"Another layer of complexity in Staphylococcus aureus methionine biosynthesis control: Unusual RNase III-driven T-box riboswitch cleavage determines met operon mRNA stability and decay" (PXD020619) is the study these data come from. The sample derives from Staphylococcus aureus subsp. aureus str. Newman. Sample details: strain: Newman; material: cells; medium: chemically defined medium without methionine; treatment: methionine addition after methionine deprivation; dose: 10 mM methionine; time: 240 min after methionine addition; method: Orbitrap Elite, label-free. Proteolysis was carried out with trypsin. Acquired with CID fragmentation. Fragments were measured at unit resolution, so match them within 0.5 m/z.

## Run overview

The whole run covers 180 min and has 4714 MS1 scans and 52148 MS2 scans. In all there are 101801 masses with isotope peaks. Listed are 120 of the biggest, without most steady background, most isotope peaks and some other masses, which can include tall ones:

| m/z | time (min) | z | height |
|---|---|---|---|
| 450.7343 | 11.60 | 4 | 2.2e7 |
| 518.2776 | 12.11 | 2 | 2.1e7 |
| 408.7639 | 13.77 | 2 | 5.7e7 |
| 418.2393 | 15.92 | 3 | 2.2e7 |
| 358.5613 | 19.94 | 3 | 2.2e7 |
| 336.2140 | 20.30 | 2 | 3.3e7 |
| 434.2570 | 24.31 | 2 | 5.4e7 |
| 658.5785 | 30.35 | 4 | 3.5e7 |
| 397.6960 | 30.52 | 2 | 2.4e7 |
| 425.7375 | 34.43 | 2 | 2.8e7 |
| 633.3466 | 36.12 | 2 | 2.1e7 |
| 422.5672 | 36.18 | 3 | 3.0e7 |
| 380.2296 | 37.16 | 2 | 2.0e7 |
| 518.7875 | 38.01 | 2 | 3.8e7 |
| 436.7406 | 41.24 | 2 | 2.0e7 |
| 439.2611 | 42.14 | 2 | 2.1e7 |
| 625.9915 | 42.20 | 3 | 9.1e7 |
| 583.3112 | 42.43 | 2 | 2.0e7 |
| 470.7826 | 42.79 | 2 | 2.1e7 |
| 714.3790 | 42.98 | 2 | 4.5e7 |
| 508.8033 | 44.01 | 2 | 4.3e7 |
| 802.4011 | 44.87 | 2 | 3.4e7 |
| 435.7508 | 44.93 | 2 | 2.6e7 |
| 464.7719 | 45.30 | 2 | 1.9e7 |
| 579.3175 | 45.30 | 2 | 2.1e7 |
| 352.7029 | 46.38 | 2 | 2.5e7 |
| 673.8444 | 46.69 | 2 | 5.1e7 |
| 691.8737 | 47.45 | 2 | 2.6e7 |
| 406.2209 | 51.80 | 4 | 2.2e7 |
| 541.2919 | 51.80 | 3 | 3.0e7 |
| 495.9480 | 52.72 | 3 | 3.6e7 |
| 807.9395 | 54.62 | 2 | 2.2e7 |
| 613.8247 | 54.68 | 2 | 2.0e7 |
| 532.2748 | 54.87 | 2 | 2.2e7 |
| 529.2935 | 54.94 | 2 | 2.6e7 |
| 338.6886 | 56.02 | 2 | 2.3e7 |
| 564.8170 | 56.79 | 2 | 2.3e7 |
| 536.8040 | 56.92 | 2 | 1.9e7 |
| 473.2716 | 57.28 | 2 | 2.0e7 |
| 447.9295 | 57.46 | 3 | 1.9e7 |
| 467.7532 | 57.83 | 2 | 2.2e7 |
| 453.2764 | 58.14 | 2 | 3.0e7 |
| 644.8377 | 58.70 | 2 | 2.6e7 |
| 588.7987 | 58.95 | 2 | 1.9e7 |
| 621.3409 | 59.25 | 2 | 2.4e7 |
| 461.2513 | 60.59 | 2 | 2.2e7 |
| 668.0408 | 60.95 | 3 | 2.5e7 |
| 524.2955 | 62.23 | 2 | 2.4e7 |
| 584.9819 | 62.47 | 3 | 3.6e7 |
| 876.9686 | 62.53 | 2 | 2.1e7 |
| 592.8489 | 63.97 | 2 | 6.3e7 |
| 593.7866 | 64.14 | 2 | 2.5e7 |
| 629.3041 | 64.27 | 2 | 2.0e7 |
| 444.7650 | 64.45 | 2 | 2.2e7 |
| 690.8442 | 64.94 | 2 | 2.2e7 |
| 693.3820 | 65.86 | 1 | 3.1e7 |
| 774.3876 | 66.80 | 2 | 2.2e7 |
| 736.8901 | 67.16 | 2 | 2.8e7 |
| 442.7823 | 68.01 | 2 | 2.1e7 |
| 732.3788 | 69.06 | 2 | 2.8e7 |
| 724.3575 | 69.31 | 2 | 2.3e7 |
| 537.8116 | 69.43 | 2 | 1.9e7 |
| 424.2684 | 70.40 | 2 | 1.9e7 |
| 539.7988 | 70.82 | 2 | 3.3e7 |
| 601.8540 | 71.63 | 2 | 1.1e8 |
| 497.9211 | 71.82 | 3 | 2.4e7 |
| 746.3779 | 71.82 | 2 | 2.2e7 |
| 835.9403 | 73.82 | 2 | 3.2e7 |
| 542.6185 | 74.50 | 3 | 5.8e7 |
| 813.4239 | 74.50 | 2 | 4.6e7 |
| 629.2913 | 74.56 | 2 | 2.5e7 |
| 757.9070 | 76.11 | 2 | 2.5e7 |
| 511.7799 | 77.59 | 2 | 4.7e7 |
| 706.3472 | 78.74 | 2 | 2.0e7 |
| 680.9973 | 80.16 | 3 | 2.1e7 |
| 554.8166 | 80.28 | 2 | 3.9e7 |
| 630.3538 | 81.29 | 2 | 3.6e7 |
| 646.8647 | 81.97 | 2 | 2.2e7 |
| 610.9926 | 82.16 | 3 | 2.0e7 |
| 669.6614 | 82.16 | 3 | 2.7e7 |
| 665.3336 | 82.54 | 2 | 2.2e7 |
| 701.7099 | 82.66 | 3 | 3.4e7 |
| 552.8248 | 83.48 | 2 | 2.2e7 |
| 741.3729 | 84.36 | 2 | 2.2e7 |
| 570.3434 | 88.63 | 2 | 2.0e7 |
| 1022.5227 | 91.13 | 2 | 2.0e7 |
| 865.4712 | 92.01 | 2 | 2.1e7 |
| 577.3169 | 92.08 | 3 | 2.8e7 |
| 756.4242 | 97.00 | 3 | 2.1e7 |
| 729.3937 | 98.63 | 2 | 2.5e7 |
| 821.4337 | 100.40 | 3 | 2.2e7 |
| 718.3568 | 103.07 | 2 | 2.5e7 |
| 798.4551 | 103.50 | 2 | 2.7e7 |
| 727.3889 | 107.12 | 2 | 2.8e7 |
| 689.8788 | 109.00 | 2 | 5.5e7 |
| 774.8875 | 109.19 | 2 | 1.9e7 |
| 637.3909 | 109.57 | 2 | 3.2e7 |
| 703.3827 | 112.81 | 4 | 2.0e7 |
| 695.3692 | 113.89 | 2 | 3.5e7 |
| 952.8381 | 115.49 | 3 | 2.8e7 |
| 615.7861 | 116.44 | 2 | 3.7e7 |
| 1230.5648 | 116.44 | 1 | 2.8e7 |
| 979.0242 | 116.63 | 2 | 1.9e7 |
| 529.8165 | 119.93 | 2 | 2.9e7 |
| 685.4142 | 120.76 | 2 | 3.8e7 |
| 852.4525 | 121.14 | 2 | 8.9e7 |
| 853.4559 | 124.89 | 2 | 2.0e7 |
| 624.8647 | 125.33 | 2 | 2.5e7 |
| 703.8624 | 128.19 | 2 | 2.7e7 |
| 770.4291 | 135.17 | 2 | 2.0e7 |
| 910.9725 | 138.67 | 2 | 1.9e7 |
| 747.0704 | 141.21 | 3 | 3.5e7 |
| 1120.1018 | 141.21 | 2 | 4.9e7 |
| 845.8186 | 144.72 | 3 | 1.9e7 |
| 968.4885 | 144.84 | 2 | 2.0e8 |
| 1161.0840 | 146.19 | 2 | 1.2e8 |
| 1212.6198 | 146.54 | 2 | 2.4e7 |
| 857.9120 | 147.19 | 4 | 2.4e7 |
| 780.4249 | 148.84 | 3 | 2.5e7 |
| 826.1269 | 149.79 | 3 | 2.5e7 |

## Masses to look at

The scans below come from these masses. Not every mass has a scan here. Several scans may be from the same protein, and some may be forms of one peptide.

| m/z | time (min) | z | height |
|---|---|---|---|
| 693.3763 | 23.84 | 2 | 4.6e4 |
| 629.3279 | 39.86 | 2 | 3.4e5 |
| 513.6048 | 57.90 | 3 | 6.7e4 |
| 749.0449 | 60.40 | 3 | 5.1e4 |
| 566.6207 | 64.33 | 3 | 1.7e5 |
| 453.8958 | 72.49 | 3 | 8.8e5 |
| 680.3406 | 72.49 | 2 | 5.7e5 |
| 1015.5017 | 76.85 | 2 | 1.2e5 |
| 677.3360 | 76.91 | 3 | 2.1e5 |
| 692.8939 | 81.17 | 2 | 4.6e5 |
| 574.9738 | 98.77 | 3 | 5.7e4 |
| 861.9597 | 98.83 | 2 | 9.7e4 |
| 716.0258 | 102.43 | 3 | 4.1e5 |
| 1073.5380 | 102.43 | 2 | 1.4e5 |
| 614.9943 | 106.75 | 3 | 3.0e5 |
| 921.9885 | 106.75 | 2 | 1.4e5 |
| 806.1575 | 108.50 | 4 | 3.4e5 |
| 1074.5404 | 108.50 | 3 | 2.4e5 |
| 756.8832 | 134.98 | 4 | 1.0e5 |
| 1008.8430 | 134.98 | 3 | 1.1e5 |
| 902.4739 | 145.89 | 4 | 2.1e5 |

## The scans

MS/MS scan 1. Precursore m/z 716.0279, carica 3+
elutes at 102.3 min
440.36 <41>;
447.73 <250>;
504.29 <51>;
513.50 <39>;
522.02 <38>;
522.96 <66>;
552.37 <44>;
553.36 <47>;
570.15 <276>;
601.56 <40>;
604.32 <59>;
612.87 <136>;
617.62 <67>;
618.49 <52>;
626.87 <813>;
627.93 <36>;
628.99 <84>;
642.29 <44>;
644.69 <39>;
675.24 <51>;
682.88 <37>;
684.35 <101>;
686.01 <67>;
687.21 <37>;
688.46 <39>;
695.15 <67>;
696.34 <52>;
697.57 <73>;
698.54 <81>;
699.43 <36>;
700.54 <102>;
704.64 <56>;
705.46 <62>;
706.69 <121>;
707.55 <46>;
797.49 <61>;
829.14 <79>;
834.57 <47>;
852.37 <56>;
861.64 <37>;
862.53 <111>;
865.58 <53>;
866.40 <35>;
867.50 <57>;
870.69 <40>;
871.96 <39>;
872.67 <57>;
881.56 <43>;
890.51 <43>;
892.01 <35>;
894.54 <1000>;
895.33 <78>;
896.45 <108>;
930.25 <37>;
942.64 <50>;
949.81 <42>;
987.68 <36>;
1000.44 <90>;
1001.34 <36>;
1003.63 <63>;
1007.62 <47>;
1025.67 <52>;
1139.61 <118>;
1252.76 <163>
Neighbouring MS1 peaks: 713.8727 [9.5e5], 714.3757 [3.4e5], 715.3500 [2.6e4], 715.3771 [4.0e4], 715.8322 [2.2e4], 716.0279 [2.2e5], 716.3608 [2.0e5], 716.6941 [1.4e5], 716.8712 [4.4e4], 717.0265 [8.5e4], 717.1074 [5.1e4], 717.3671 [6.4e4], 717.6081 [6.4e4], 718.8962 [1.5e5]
Interpreted peaks:
ion	m/z
y6	684.35
y8 +PI	894.54
y8++	447.73
y9 +I	1007.62
b6	642.29
b8 +GY	862.53
b9 +Y	1025.67
b9++	513.50
b10 +N	1139.61
b10++	570.15
b11 +I	1252.76
b11++	626.87
b18++	1000.44
Peptide: RGLDEAGYYNIPIMSYGVK, 99%

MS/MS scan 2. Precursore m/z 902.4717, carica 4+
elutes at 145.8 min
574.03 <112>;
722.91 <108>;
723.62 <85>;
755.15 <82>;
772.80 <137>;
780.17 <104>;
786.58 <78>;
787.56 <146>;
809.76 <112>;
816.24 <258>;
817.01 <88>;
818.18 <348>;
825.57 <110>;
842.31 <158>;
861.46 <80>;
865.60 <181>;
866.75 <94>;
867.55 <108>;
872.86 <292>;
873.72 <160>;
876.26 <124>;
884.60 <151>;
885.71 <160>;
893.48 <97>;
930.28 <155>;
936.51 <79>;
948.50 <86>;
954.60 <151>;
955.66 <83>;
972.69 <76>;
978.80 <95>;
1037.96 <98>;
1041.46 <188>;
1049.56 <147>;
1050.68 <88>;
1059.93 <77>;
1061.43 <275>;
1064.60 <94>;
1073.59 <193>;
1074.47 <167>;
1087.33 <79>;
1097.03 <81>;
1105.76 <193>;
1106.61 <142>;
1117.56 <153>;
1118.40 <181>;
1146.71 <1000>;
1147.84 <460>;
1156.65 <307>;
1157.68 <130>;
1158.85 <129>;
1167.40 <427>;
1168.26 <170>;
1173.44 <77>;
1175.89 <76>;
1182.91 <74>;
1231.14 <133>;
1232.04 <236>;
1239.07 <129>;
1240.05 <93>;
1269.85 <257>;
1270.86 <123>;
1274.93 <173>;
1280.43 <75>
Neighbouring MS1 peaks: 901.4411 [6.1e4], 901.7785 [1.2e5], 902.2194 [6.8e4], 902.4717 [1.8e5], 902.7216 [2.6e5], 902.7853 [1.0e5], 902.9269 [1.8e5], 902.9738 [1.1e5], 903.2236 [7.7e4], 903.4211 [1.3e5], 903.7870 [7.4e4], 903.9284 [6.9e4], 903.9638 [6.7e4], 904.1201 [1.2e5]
Interpreted peaks:
ion	m/z
y7	865.60
y8 +L	978.80
y9 +A	1049.56
y10 +P	1146.71
y10++	574.03
y14++	809.76
y19++	1105.76
y21+++ +LK	818.18
b7	825.57
b8 +E	954.60
b10 +SD	1156.65
b11 +L	1269.85
b16++	930.28
b19++ +MMI	1117.56
b20++ +V	1167.40
b21++ +K	1231.14
b8-H2O	936.51
y18++ or b9	1041.46
y11 or y22-H2O++	1274.93
y7 13C	866.75
b8 13C	955.66
y9 13C	1050.68
y10 13C	1147.84
b10 13C	1157.68
b11 13C	1270.86
Peptide: LEALRELESDLKEGC(+57.02)DMMIVKPALSYLDIVR, 99%

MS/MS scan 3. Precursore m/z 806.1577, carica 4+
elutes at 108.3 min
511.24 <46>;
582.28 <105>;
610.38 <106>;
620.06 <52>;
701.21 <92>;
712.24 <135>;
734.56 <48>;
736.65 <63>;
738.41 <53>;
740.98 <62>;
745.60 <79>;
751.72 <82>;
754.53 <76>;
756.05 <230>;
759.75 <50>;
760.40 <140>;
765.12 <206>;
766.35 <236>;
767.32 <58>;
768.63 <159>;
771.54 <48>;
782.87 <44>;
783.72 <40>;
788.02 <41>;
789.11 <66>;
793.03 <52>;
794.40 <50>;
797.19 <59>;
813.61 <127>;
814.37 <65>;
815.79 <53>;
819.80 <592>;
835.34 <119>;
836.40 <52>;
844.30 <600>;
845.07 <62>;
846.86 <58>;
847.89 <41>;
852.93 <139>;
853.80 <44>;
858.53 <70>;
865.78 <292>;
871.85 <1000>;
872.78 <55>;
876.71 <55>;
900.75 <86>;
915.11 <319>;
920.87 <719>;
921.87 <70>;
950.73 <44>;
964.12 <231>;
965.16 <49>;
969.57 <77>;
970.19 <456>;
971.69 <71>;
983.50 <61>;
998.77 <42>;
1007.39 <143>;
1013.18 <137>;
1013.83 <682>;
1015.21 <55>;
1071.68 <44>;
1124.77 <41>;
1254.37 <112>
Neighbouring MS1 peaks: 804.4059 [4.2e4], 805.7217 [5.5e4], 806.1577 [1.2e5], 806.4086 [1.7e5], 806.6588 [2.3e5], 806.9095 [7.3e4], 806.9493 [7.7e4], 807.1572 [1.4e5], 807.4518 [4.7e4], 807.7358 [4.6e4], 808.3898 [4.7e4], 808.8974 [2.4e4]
Interpreted peaks:
ion	m/z
y10	1124.77
y12++ +YI	701.21
y14++ +GA	765.12
y16++ +GT	844.30
y17++ +I	900.75
y23+++	819.80
y25+++ +GV	871.85
y26+++ +F	920.87
y28+++ +MF	1013.18
b5	610.38
b7 +GV	766.35
b13++	712.24
b14++ +I	768.63
a5	582.28
b7 13C	767.32
Peptide: AIMFFGVPNSKDDIGTGAYIHDGVIQQATR, 99%

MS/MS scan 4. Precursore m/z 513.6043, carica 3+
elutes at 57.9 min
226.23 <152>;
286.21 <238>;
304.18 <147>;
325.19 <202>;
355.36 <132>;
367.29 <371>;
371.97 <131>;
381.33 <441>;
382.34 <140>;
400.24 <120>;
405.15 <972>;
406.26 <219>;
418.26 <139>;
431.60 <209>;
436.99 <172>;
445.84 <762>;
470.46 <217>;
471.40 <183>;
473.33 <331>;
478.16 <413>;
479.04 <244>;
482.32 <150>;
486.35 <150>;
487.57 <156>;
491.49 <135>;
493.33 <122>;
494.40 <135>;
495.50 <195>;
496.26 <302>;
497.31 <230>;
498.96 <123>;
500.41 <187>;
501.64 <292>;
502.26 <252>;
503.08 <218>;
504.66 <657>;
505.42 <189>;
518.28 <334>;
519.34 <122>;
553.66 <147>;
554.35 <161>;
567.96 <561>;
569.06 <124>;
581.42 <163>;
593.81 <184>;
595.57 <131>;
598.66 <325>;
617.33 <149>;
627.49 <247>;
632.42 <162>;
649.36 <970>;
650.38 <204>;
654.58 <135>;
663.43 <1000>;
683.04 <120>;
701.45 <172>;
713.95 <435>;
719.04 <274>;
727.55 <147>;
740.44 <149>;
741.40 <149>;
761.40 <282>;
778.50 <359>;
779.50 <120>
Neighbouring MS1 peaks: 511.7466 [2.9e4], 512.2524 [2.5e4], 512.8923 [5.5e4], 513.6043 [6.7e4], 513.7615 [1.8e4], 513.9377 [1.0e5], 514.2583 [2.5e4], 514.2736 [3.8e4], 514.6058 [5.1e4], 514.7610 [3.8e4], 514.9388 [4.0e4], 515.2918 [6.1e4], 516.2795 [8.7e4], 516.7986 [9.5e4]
Interpreted peaks:
ion	m/z
y2 +ER	304.18
y3 +T	405.15
y4 +L	518.28
y5 +M	649.36
y6 +E	778.50
b6	761.40
b6++	381.33
b7++ +E	445.84
b9++ +ML	567.96
b11++ +TE	683.04
y3 13C	406.26
y4 13C	519.34
y5 13C	650.38
y6 13C	779.50
Peptide: KRAELYEMLTER, 99%

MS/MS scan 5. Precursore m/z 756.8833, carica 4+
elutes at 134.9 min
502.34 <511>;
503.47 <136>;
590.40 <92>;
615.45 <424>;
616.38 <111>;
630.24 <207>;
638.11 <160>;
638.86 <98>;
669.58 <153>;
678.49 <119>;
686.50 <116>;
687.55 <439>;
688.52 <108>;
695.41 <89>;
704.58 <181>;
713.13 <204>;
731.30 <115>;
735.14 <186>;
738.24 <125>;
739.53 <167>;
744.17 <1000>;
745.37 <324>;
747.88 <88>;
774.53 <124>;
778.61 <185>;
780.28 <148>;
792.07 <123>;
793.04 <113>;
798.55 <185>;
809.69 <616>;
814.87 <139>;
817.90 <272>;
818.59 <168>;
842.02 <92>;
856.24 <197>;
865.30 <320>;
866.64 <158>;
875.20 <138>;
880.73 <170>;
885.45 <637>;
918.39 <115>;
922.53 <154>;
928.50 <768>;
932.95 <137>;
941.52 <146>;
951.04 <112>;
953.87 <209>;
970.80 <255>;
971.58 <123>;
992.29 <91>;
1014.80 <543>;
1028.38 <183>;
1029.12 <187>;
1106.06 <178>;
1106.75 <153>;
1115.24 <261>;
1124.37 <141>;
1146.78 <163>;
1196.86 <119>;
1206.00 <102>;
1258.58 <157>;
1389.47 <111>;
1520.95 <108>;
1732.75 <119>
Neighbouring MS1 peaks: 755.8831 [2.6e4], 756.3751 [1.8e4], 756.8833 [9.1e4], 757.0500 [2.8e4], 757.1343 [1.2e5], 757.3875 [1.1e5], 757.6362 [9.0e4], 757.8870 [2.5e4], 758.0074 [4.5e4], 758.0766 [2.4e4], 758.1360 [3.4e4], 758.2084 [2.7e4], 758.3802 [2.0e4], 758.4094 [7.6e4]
Against scan 2, the neutral mass is about 582.35 Da lighter. Shared peaks include that scan's y7, y10 and y14++. Shifted by that mass, divided by the ion's charge: that scan's b16++ to 638.86 (b11++ here).
Interpreted peaks:
ion	m/z
y4	502.34
y5 +L	615.45
y6 +Y	778.61
y7 +S	865.30
y10 +PAL	1146.78
y11++ +K	638.11
y13++ +IV	744.17
y14++ +M	809.69
y15++ +M	875.20
y16++ +D	932.95
y20+++	780.28
y23+++ +SDL	885.45
y24+++ +E	928.50
b11++	638.86
b12++ +M	704.58
b20++	1124.37
b21++ +Y	1206.00
b22+++ +L	842.02
b25+++ +DIV	951.04
y13-H2O++	735.14
b11-H2O	1258.58
b20-H2O++	1115.24
b21-H2O++	1196.86
b6 or y12++	687.55
y4 13C	503.47
y5 13C	616.38
Peptide: ELESDLKEGC(+57.02)DMMIVKPALSYLDIVR, 99%

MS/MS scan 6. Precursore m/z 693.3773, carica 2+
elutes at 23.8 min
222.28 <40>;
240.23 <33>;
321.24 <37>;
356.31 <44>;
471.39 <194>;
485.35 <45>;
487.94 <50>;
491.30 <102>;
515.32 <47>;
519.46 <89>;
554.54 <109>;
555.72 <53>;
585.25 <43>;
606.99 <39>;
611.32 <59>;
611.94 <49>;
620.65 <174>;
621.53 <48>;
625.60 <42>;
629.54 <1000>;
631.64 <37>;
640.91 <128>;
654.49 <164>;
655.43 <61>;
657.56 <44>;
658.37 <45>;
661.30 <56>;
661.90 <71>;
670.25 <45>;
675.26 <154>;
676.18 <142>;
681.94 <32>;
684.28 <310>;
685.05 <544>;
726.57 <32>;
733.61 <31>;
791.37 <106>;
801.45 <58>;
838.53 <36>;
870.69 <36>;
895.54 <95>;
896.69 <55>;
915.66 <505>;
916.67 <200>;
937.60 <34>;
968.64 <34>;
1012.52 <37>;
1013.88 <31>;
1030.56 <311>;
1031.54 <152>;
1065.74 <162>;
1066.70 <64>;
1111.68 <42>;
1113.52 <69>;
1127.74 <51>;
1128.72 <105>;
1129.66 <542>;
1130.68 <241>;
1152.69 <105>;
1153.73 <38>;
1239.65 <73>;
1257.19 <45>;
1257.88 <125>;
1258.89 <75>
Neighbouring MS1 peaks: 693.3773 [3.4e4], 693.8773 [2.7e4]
Interpreted peaks:
ion	m/z
y3 +SSK	321.24
y5 +GL	491.30
y6 +Y	654.49
y7 +F	801.45
y8 +N	915.66
y9 +D	1030.56
y10 +V	1129.66
y11 +K	1257.88
y11++	629.54
b3 +KKV	356.31
b4 +D	471.39
b7 +NFY	895.54
b9 +GL	1065.74
b10 +S	1152.69
y9-H2O	1012.52
y10-H2O	1111.68
b2-NH3	240.23
b11++ or y11-H2O++	620.65
precursor-H2O++	684.28
y6 13C	655.43
b7 13C	896.69
y8 13C	916.67
y9 13C	1031.54
b9 13C	1066.70
y10 13C	1130.68
b10 13C	1153.73
y11 13C	1258.89
Peptide: KKVDNFYGLSSK, 99%

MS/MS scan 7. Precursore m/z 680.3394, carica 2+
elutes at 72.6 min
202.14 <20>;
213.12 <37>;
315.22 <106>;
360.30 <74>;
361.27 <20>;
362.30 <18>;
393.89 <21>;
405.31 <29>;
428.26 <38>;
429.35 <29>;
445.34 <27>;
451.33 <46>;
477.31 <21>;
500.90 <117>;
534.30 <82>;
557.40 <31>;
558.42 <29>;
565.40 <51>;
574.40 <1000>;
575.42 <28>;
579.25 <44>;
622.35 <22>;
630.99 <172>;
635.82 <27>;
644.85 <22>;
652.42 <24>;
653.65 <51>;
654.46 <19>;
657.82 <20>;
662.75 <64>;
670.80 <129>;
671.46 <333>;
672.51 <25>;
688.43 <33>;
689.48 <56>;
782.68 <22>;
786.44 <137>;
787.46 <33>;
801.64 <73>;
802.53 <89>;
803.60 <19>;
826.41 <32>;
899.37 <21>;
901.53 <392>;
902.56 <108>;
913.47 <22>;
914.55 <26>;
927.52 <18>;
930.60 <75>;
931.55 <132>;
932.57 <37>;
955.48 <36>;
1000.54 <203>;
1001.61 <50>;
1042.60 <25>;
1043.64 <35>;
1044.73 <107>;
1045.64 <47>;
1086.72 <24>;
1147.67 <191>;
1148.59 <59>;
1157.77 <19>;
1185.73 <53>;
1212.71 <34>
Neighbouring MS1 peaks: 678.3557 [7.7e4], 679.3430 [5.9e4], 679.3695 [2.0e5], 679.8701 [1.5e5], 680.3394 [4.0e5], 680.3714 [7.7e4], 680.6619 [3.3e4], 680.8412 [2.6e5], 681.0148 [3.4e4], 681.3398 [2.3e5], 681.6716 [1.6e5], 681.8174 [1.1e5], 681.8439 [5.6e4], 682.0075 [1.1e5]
Interpreted peaks:
ion	m/z
y3 +MVR	405.31
y4 +E	534.30
y6 +DH	786.44
y6++	393.89
y7 +D	901.53
y7++	451.33
y8 +V	1000.54
y8++	500.90
y9 +F	1147.67
y10++ +L	630.99
b2 +VL	213.12
b3 +F	360.30
b5 +VD	574.40
b6 +D	689.48
b7 +H	826.41
b8 +E	955.48
b9 +M	1086.72
b10 +V	1185.73
b3 13C	361.27
b5 13C	575.42
y6 13C	787.46
y7 13C	902.56
y8 13C	1001.61
y9 13C	1148.59
Peptide: VLFVDDHEMVR, 99%

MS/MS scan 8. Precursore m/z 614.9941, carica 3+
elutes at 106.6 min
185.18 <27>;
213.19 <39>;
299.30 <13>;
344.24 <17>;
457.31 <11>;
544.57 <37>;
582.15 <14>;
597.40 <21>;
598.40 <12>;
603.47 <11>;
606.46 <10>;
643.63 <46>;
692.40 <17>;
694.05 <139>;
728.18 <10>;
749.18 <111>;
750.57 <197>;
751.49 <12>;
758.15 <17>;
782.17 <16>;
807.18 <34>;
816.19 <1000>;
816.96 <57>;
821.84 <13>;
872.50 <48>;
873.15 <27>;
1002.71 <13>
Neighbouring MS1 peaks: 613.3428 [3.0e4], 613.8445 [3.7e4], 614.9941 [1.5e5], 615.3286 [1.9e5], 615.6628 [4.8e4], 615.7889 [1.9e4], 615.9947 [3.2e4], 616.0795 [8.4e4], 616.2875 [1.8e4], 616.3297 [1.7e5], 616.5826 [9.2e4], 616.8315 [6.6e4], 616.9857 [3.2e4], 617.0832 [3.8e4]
Interpreted peaks:
ion	m/z
y10++	643.63
y11++ +T	694.05
y12++ +L	750.57
y13++ +M	816.19
y13+++	544.57
y14++ +L	872.50
b2 +VL	213.19
y13-H2O++	807.18
a2	185.18
Peptide: VLMLTSFIEDKEVYR, 90%

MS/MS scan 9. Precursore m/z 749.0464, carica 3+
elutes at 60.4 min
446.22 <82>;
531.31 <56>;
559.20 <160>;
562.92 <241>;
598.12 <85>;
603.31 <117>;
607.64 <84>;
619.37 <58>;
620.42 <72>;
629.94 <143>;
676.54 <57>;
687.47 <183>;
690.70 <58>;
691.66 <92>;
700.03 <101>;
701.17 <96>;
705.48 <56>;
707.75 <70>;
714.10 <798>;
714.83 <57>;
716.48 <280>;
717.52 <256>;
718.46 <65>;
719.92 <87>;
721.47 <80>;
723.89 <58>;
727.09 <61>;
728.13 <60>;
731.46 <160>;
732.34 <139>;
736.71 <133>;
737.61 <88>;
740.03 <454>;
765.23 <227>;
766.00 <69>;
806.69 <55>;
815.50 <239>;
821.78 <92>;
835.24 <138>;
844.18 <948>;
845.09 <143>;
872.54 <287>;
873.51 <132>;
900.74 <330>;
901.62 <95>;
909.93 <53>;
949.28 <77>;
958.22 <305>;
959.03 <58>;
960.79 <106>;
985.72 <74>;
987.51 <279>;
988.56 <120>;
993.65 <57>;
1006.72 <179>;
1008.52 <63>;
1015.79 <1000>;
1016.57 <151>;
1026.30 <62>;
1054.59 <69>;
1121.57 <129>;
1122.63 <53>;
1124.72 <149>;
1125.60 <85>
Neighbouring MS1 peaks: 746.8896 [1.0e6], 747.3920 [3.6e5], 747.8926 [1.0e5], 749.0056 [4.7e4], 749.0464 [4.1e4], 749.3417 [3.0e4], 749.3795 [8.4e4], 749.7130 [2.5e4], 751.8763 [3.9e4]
Against scan 3, the neutral mass is about 976.48 Da lighter. Shared peaks include that scan's y10, y16++ and y17++.
Interpreted peaks:
ion	m/z
y5	603.31
y6 +I	716.48
y8 +GV	872.54
y9 +D	987.51
y10 +H	1124.72
y10++	562.92
y11++ +I	619.37
y13++ +AY	736.71
y16++ +GTG	844.18
y17++ +I	900.74
y18++ +D	958.22
y19++ +D	1015.79
b4	446.22
b5 +I	559.20
b10	1008.52
b11 +I	1121.57
b12++ +H	629.94
b13++ +D	687.47
b19++	985.72
a5	531.31
y14++ or b15++	765.23
y7 or y15++	815.50
y8 13C	873.51
y9 13C	988.56
b11 13C	1122.63
y10 13C	1125.60
Peptide: SKDDIGTGAYIHDGVIQQATR, 99%

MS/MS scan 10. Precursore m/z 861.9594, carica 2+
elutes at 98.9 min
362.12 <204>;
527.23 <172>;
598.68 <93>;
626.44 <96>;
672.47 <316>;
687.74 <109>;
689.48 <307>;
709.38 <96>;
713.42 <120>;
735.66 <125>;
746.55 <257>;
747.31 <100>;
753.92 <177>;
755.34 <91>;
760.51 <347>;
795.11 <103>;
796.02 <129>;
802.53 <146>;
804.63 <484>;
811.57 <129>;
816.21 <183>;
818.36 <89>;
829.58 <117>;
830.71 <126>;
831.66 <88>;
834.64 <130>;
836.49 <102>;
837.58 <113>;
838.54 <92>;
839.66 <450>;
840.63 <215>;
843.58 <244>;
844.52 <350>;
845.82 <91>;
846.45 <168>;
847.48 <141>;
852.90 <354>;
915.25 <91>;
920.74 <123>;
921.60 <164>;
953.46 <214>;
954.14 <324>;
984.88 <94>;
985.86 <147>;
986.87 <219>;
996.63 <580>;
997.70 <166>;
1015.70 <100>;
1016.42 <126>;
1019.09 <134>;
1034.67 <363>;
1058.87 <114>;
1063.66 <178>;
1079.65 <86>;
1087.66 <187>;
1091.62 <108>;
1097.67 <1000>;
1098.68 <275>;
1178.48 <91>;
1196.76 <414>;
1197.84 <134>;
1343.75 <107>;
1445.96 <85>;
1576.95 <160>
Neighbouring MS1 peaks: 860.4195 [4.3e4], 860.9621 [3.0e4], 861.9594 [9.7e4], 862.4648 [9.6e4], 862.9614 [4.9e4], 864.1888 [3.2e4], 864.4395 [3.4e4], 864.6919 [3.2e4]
Interpreted peaks:
ion	m/z
y7	689.48
y8 +L	802.53
y10 +HG	996.63
y11 +T	1097.67
y12 +V	1196.76
y13 +F	1343.75
y14++ +Y	753.92
y15++ +T	804.63
b4	527.23
b5 +V	626.44
b8 +THG	921.60
b9 +L	1034.67
b10 +G	1091.62
b11 +S	1178.48
b15	1576.95
y11-H2O	1079.65
b3-H2O	362.12
b6-H2O	709.38
b7-H2O	846.45
a7	836.49
y13++ or y7-NH3	672.47
precursor-H2O++	852.90
y10 13C	997.70
y11 13C	1098.68
y12 13C	1197.84
Peptide: DTYFVTHGLGSITALK, 99%

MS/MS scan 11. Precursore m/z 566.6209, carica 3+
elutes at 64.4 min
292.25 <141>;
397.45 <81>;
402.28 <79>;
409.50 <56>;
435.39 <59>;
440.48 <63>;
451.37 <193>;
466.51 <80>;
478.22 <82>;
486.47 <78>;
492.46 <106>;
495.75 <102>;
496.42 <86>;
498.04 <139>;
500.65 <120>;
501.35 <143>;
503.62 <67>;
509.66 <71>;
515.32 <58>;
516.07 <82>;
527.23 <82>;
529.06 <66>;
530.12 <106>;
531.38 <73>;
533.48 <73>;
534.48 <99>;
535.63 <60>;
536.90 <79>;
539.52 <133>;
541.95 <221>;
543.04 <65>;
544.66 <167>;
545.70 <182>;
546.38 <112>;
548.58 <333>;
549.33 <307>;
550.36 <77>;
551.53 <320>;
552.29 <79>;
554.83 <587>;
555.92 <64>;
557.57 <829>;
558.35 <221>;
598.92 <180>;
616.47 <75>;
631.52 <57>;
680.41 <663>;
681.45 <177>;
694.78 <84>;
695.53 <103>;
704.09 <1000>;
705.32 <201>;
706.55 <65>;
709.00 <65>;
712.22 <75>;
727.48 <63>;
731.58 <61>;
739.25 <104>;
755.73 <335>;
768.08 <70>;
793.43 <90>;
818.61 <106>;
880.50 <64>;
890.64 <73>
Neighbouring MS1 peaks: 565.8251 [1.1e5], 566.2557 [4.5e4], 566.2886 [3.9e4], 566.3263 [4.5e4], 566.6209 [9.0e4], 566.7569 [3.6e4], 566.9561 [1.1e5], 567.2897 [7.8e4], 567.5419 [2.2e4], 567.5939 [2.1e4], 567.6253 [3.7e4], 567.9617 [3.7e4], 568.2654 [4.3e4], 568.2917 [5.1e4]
Interpreted peaks: no ion series assigned
Peptide: none found

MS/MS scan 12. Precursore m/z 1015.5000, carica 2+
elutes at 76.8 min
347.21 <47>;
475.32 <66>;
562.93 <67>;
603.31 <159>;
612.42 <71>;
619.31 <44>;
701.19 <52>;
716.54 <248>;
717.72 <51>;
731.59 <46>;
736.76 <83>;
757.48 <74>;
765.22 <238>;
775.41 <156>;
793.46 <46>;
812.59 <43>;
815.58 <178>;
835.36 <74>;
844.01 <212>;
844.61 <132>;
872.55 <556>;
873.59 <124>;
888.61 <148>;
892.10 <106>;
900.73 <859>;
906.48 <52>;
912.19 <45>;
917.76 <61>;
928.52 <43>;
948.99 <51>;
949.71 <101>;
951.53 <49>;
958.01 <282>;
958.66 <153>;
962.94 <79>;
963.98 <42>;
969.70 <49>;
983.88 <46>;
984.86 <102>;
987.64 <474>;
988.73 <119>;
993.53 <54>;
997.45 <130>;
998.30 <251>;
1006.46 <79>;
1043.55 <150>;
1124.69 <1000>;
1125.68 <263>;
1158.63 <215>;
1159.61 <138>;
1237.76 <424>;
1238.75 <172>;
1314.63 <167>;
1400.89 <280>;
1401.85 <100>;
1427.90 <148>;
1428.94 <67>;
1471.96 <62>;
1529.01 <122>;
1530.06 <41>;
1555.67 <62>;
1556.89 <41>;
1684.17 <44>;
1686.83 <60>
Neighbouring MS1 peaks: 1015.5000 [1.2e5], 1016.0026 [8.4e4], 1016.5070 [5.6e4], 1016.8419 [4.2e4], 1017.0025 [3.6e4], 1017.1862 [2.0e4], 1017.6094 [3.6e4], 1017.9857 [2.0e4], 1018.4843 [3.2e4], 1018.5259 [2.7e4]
Relative to scan 9, this peptide measures about 215.13 Da lighter. The peaks in common include scan 9's y8, y9, y10, y10++, y13++, y16++, y17++ and y18++. Shifted by that mass: that scan's b10 to 793.46 (b8 here), b11 to 906.48 (b9 here).
Interpreted peaks:
ion	m/z
y3 +ATR	347.21
y4 +Q	475.32
y5 +Q	603.31
y6 +I	716.54
y7 +V	815.58
y8 +G	872.55
y9 +D	987.64
y10 +H	1124.69
y10++	562.93
y11 +I	1237.76
y12 +Y	1400.89
y12++	701.19
y13 +A	1471.96
y13++	736.76
y14 +G	1529.01
y14++	765.22
y16 +GT	1686.83
y16++	844.01
y17++ +I	900.73
y18++ +D	958.01
b8	793.46
b9 +I	906.48
b10 +H	1043.55
b11 +D	1158.63
b13 +GV	1314.63
b14 +I	1427.90
b18++	928.52
y9-H2O	969.70
b7-H2O	612.42
b8-H2O	775.41
b9-H2O	888.61
y6 13C	717.72
y8 13C	873.59
y9 13C	988.73
y10 13C	1125.68
b11 13C	1159.61
y11 13C	1238.75
y12 13C	1401.85
b14 13C	1428.94
y14 13C	1530.06
Peptide: DDIGTGAYIHDGVIQQATR, 99%

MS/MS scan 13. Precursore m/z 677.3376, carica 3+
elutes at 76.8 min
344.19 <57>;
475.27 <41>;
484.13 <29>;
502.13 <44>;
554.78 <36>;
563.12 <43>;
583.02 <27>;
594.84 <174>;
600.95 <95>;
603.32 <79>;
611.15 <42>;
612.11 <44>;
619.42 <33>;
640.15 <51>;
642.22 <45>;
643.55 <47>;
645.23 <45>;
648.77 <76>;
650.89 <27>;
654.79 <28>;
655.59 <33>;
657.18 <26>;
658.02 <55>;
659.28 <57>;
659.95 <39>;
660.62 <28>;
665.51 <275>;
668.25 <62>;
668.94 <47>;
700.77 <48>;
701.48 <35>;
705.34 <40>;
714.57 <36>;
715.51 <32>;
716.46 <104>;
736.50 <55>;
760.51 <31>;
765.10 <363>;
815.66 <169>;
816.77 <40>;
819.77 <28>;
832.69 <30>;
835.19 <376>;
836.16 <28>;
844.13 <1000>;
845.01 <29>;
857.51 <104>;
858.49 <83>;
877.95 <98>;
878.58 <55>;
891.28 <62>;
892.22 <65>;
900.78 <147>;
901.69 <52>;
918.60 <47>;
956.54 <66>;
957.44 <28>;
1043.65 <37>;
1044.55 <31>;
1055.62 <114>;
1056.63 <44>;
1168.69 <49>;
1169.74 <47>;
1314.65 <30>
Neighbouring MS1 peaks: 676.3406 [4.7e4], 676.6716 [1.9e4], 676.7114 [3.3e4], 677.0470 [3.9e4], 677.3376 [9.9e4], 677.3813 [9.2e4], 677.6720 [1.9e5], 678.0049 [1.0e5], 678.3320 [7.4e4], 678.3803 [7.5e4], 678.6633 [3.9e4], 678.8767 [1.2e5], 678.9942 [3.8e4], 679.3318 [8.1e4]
The same neutral mass as scan 12, in a different charge state and at about the same time. Shared peaks include that scan's b13, y4, y5, y6, y13++, y14++, y16++ and y17++.
Interpreted peaks:
ion	m/z
y4	475.27
y5 +Q	603.32
y6 +I	716.46
y11++	619.42
y13++ +AY	736.50
y14++ +G	765.10
y16++ +GT	844.13
y17++ +I	900.78
y17+++	600.95
b3 +DDI	344.19
b5 +GT	502.13
b10	1043.65
b13 +DGV	1314.65
b13++	658.02
b14++ +I	714.57
b17++ +QQA	877.95
y16-H2O++	835.19
y17-H2O+++	594.84
y7 or y15++	815.66
Peptide: DDIGTGAYIHDGVIQQATR, 99%

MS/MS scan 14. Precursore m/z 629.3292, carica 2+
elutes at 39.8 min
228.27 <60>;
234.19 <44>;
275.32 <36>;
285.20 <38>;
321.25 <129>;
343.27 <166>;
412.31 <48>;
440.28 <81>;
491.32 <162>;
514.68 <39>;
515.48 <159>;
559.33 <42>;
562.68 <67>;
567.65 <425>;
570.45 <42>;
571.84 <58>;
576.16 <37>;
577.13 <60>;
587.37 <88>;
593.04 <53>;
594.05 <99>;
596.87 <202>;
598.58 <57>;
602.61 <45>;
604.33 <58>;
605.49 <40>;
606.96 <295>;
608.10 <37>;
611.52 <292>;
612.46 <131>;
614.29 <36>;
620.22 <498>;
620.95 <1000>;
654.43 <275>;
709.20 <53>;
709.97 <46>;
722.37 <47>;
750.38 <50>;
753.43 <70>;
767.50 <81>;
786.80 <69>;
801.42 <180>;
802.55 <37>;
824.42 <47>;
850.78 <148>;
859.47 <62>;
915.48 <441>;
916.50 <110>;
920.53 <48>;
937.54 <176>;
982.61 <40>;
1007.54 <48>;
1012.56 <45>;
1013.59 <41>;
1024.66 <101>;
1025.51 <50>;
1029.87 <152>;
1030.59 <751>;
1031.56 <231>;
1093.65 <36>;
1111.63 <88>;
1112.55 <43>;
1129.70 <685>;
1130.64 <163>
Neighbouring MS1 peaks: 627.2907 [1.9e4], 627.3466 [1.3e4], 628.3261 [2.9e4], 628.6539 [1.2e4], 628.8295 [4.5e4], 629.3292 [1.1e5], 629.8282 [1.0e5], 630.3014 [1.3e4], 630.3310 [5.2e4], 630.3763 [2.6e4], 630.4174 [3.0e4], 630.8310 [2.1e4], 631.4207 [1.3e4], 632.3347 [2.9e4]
Against scan 6, the neutral mass is about 128.10 Da lighter. Shared peaks include scan 6's y3, y5, y6, y7, y8, y9 and y10. Moved by the same mass: scan 6's b3 to 228.27 (b2 here), b4 to 343.27 (b3 here), b7 to 767.50 (b6 here), b9 to 937.54 (b8 here), b10 to 1024.66 (b9 here).
Interpreted peaks:
ion	m/z
y2 +SK	234.19
y3 +S	321.25
y5 +GL	491.32
y6 +Y	654.43
y7 +F	801.42
y8 +N	915.48
y9 +D	1030.59
y10 +V	1129.70
b2 +KV	228.27
b3 +D	343.27
b5 +NF	604.33
b6 +Y	767.50
b7 +G	824.42
b8 +L	937.54
b9 +S	1024.66
b10 +S	1111.63
y9-H2O	1012.56
b4-NH3	440.28
b5-NH3	587.37
b6-NH3	750.38
b8-NH3	920.53
b9-NH3	1007.54
b10-H2O	1093.65
precursor-H2O++	620.22
y7 13C	802.55
y8 13C	916.50
b9 13C	1025.51
y9 13C	1031.56
y10 13C	1130.64
Peptide: KVDNFYGLSSK, 99%

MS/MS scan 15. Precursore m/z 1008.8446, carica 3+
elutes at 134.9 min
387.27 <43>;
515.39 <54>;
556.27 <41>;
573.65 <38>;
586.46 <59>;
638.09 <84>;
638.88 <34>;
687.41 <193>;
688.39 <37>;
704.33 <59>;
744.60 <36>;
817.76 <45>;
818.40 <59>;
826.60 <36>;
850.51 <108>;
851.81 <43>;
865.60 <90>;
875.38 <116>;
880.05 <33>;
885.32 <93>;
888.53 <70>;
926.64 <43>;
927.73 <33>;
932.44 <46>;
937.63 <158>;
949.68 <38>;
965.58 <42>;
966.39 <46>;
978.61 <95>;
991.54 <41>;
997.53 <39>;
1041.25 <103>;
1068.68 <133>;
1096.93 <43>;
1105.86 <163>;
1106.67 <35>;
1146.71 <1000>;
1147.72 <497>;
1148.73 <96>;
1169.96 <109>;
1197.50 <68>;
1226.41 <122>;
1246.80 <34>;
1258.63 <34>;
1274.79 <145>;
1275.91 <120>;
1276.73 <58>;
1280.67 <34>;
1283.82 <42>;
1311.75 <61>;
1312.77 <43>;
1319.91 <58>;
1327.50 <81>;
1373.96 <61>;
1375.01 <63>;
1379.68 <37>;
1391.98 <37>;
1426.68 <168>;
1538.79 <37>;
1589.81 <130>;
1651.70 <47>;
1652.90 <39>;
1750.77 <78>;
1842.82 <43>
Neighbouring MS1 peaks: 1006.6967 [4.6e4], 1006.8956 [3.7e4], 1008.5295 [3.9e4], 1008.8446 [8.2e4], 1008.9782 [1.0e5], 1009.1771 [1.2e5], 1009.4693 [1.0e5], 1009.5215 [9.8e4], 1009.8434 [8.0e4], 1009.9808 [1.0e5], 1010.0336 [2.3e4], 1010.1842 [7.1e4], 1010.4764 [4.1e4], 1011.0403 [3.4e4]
Same neutral mass as scan 5, in a different charge state and at about the same time. The peaks in common include scan 5's b12++, y7, y10, y11++, y15++ and y23+++.
Interpreted peaks:
ion	m/z
y3 +IVR	387.27
y7	865.60
y8 +L	978.61
y10 +PA	1146.71
y11 +K	1274.79
y11++	638.09
y12 +V	1373.96
y15++ +MMI	875.38
y18++ +GC(+57.02)D	1041.25
y19++ +E	1105.86
y20++ +K	1169.96
y21++ +L	1226.41
y22++ +D	1283.82
y23++ +S	1327.50
y23+++	885.32
y24++ +E	1391.98
b6	687.41
b12++	704.33
b13 +M	1538.79
b14 +I	1651.70
b14++	826.60
b15 +V	1750.77
b23++	1319.91
b5-H2O	556.27
b11-H2O	1258.63
a12	1379.68
y22-H2O+++ or y22-NH3+++	850.51
b6 13C	688.39
y10 13C	1147.72
y11 13C	1275.91
y12 13C	1375.01
Peptide: ELESDLKEGC(+57.02)DMMIVKPALSYLDIVR, 99%

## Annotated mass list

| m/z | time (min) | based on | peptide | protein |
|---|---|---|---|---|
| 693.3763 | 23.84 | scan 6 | KKVDNFYGLSSK | Hydrolase ydeN (A0A0H3KHA1) |
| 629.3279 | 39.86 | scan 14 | KVDNFYGLSSK | Hydrolase ydeN (A0A0H3KHA1) |
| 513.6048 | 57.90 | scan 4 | KRAELYEMLTER | vraR |
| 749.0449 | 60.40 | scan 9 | SKDDIGTGAYIHDGVIQQATR | hemB |
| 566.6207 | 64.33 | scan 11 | unassigned | - |
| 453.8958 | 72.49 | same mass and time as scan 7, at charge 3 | VLFVDDHEMVR | vraR |
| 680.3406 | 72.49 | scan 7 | VLFVDDHEMVR | vraR |
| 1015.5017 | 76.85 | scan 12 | DDIGTGAYIHDGVIQQATR | hemB |
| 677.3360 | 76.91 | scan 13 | DDIGTGAYIHDGVIQQATR | hemB |
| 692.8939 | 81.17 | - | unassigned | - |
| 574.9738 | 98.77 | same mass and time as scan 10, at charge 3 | DTYFVTHGLGSITALK | Hydrolase ydeN (A0A0H3KHA1) |
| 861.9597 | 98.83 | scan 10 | DTYFVTHGLGSITALK | Hydrolase ydeN (A0A0H3KHA1) |
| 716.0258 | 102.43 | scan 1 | RGLDEAGYYNIPIMSYGVK | hemB |
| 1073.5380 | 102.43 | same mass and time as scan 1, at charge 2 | RGLDEAGYYNIPIMSYGVK | hemB |
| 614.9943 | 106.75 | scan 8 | VLMLTSFIEDKEVYR | vraR |
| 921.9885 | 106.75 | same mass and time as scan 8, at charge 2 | VLMLTSFIEDKEVYR | vraR |
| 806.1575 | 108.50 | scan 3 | AIMFFGVPNSKDDIGTGAYIHDGVIQQATR | hemB |
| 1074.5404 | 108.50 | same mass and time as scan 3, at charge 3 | AIMFFGVPNSKDDIGTGAYIHDGVIQQATR | hemB |
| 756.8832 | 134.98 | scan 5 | ELESDLKEGC(+57.02)DMMIVKPALSYLDIVR | hemB |
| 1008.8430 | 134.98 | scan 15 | ELESDLKEGC(+57.02)DMMIVKPALSYLDIVR | hemB |
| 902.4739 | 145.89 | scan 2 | LEALRELESDLKEGC(+57.02)DMMIVKPALSYLDIVR | hemB |

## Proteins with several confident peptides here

- Scans 1, 2, 3, 5, 9, 12, 13 and 15: 6 peptides of Delta-aminolevulinic acid dehydratase (hemB, P64333). These scans cover residues 73-102, 177-195 and 228-258 of its 324 residues.
- Scans 4, 7 and 8: 3 peptides of Response regulator protein VraR (vraR, Q7A2Q1). These scans cover residues 5-15, 79-93 and 140-151 of its 209 residues.
- Scans 6, 10 and 14: 3 peptides of Hydrolase ydeN (NWMN_1722, A0A0H3KHA1). These scans cover residues 69-84 and 127-138 of its 190 residues.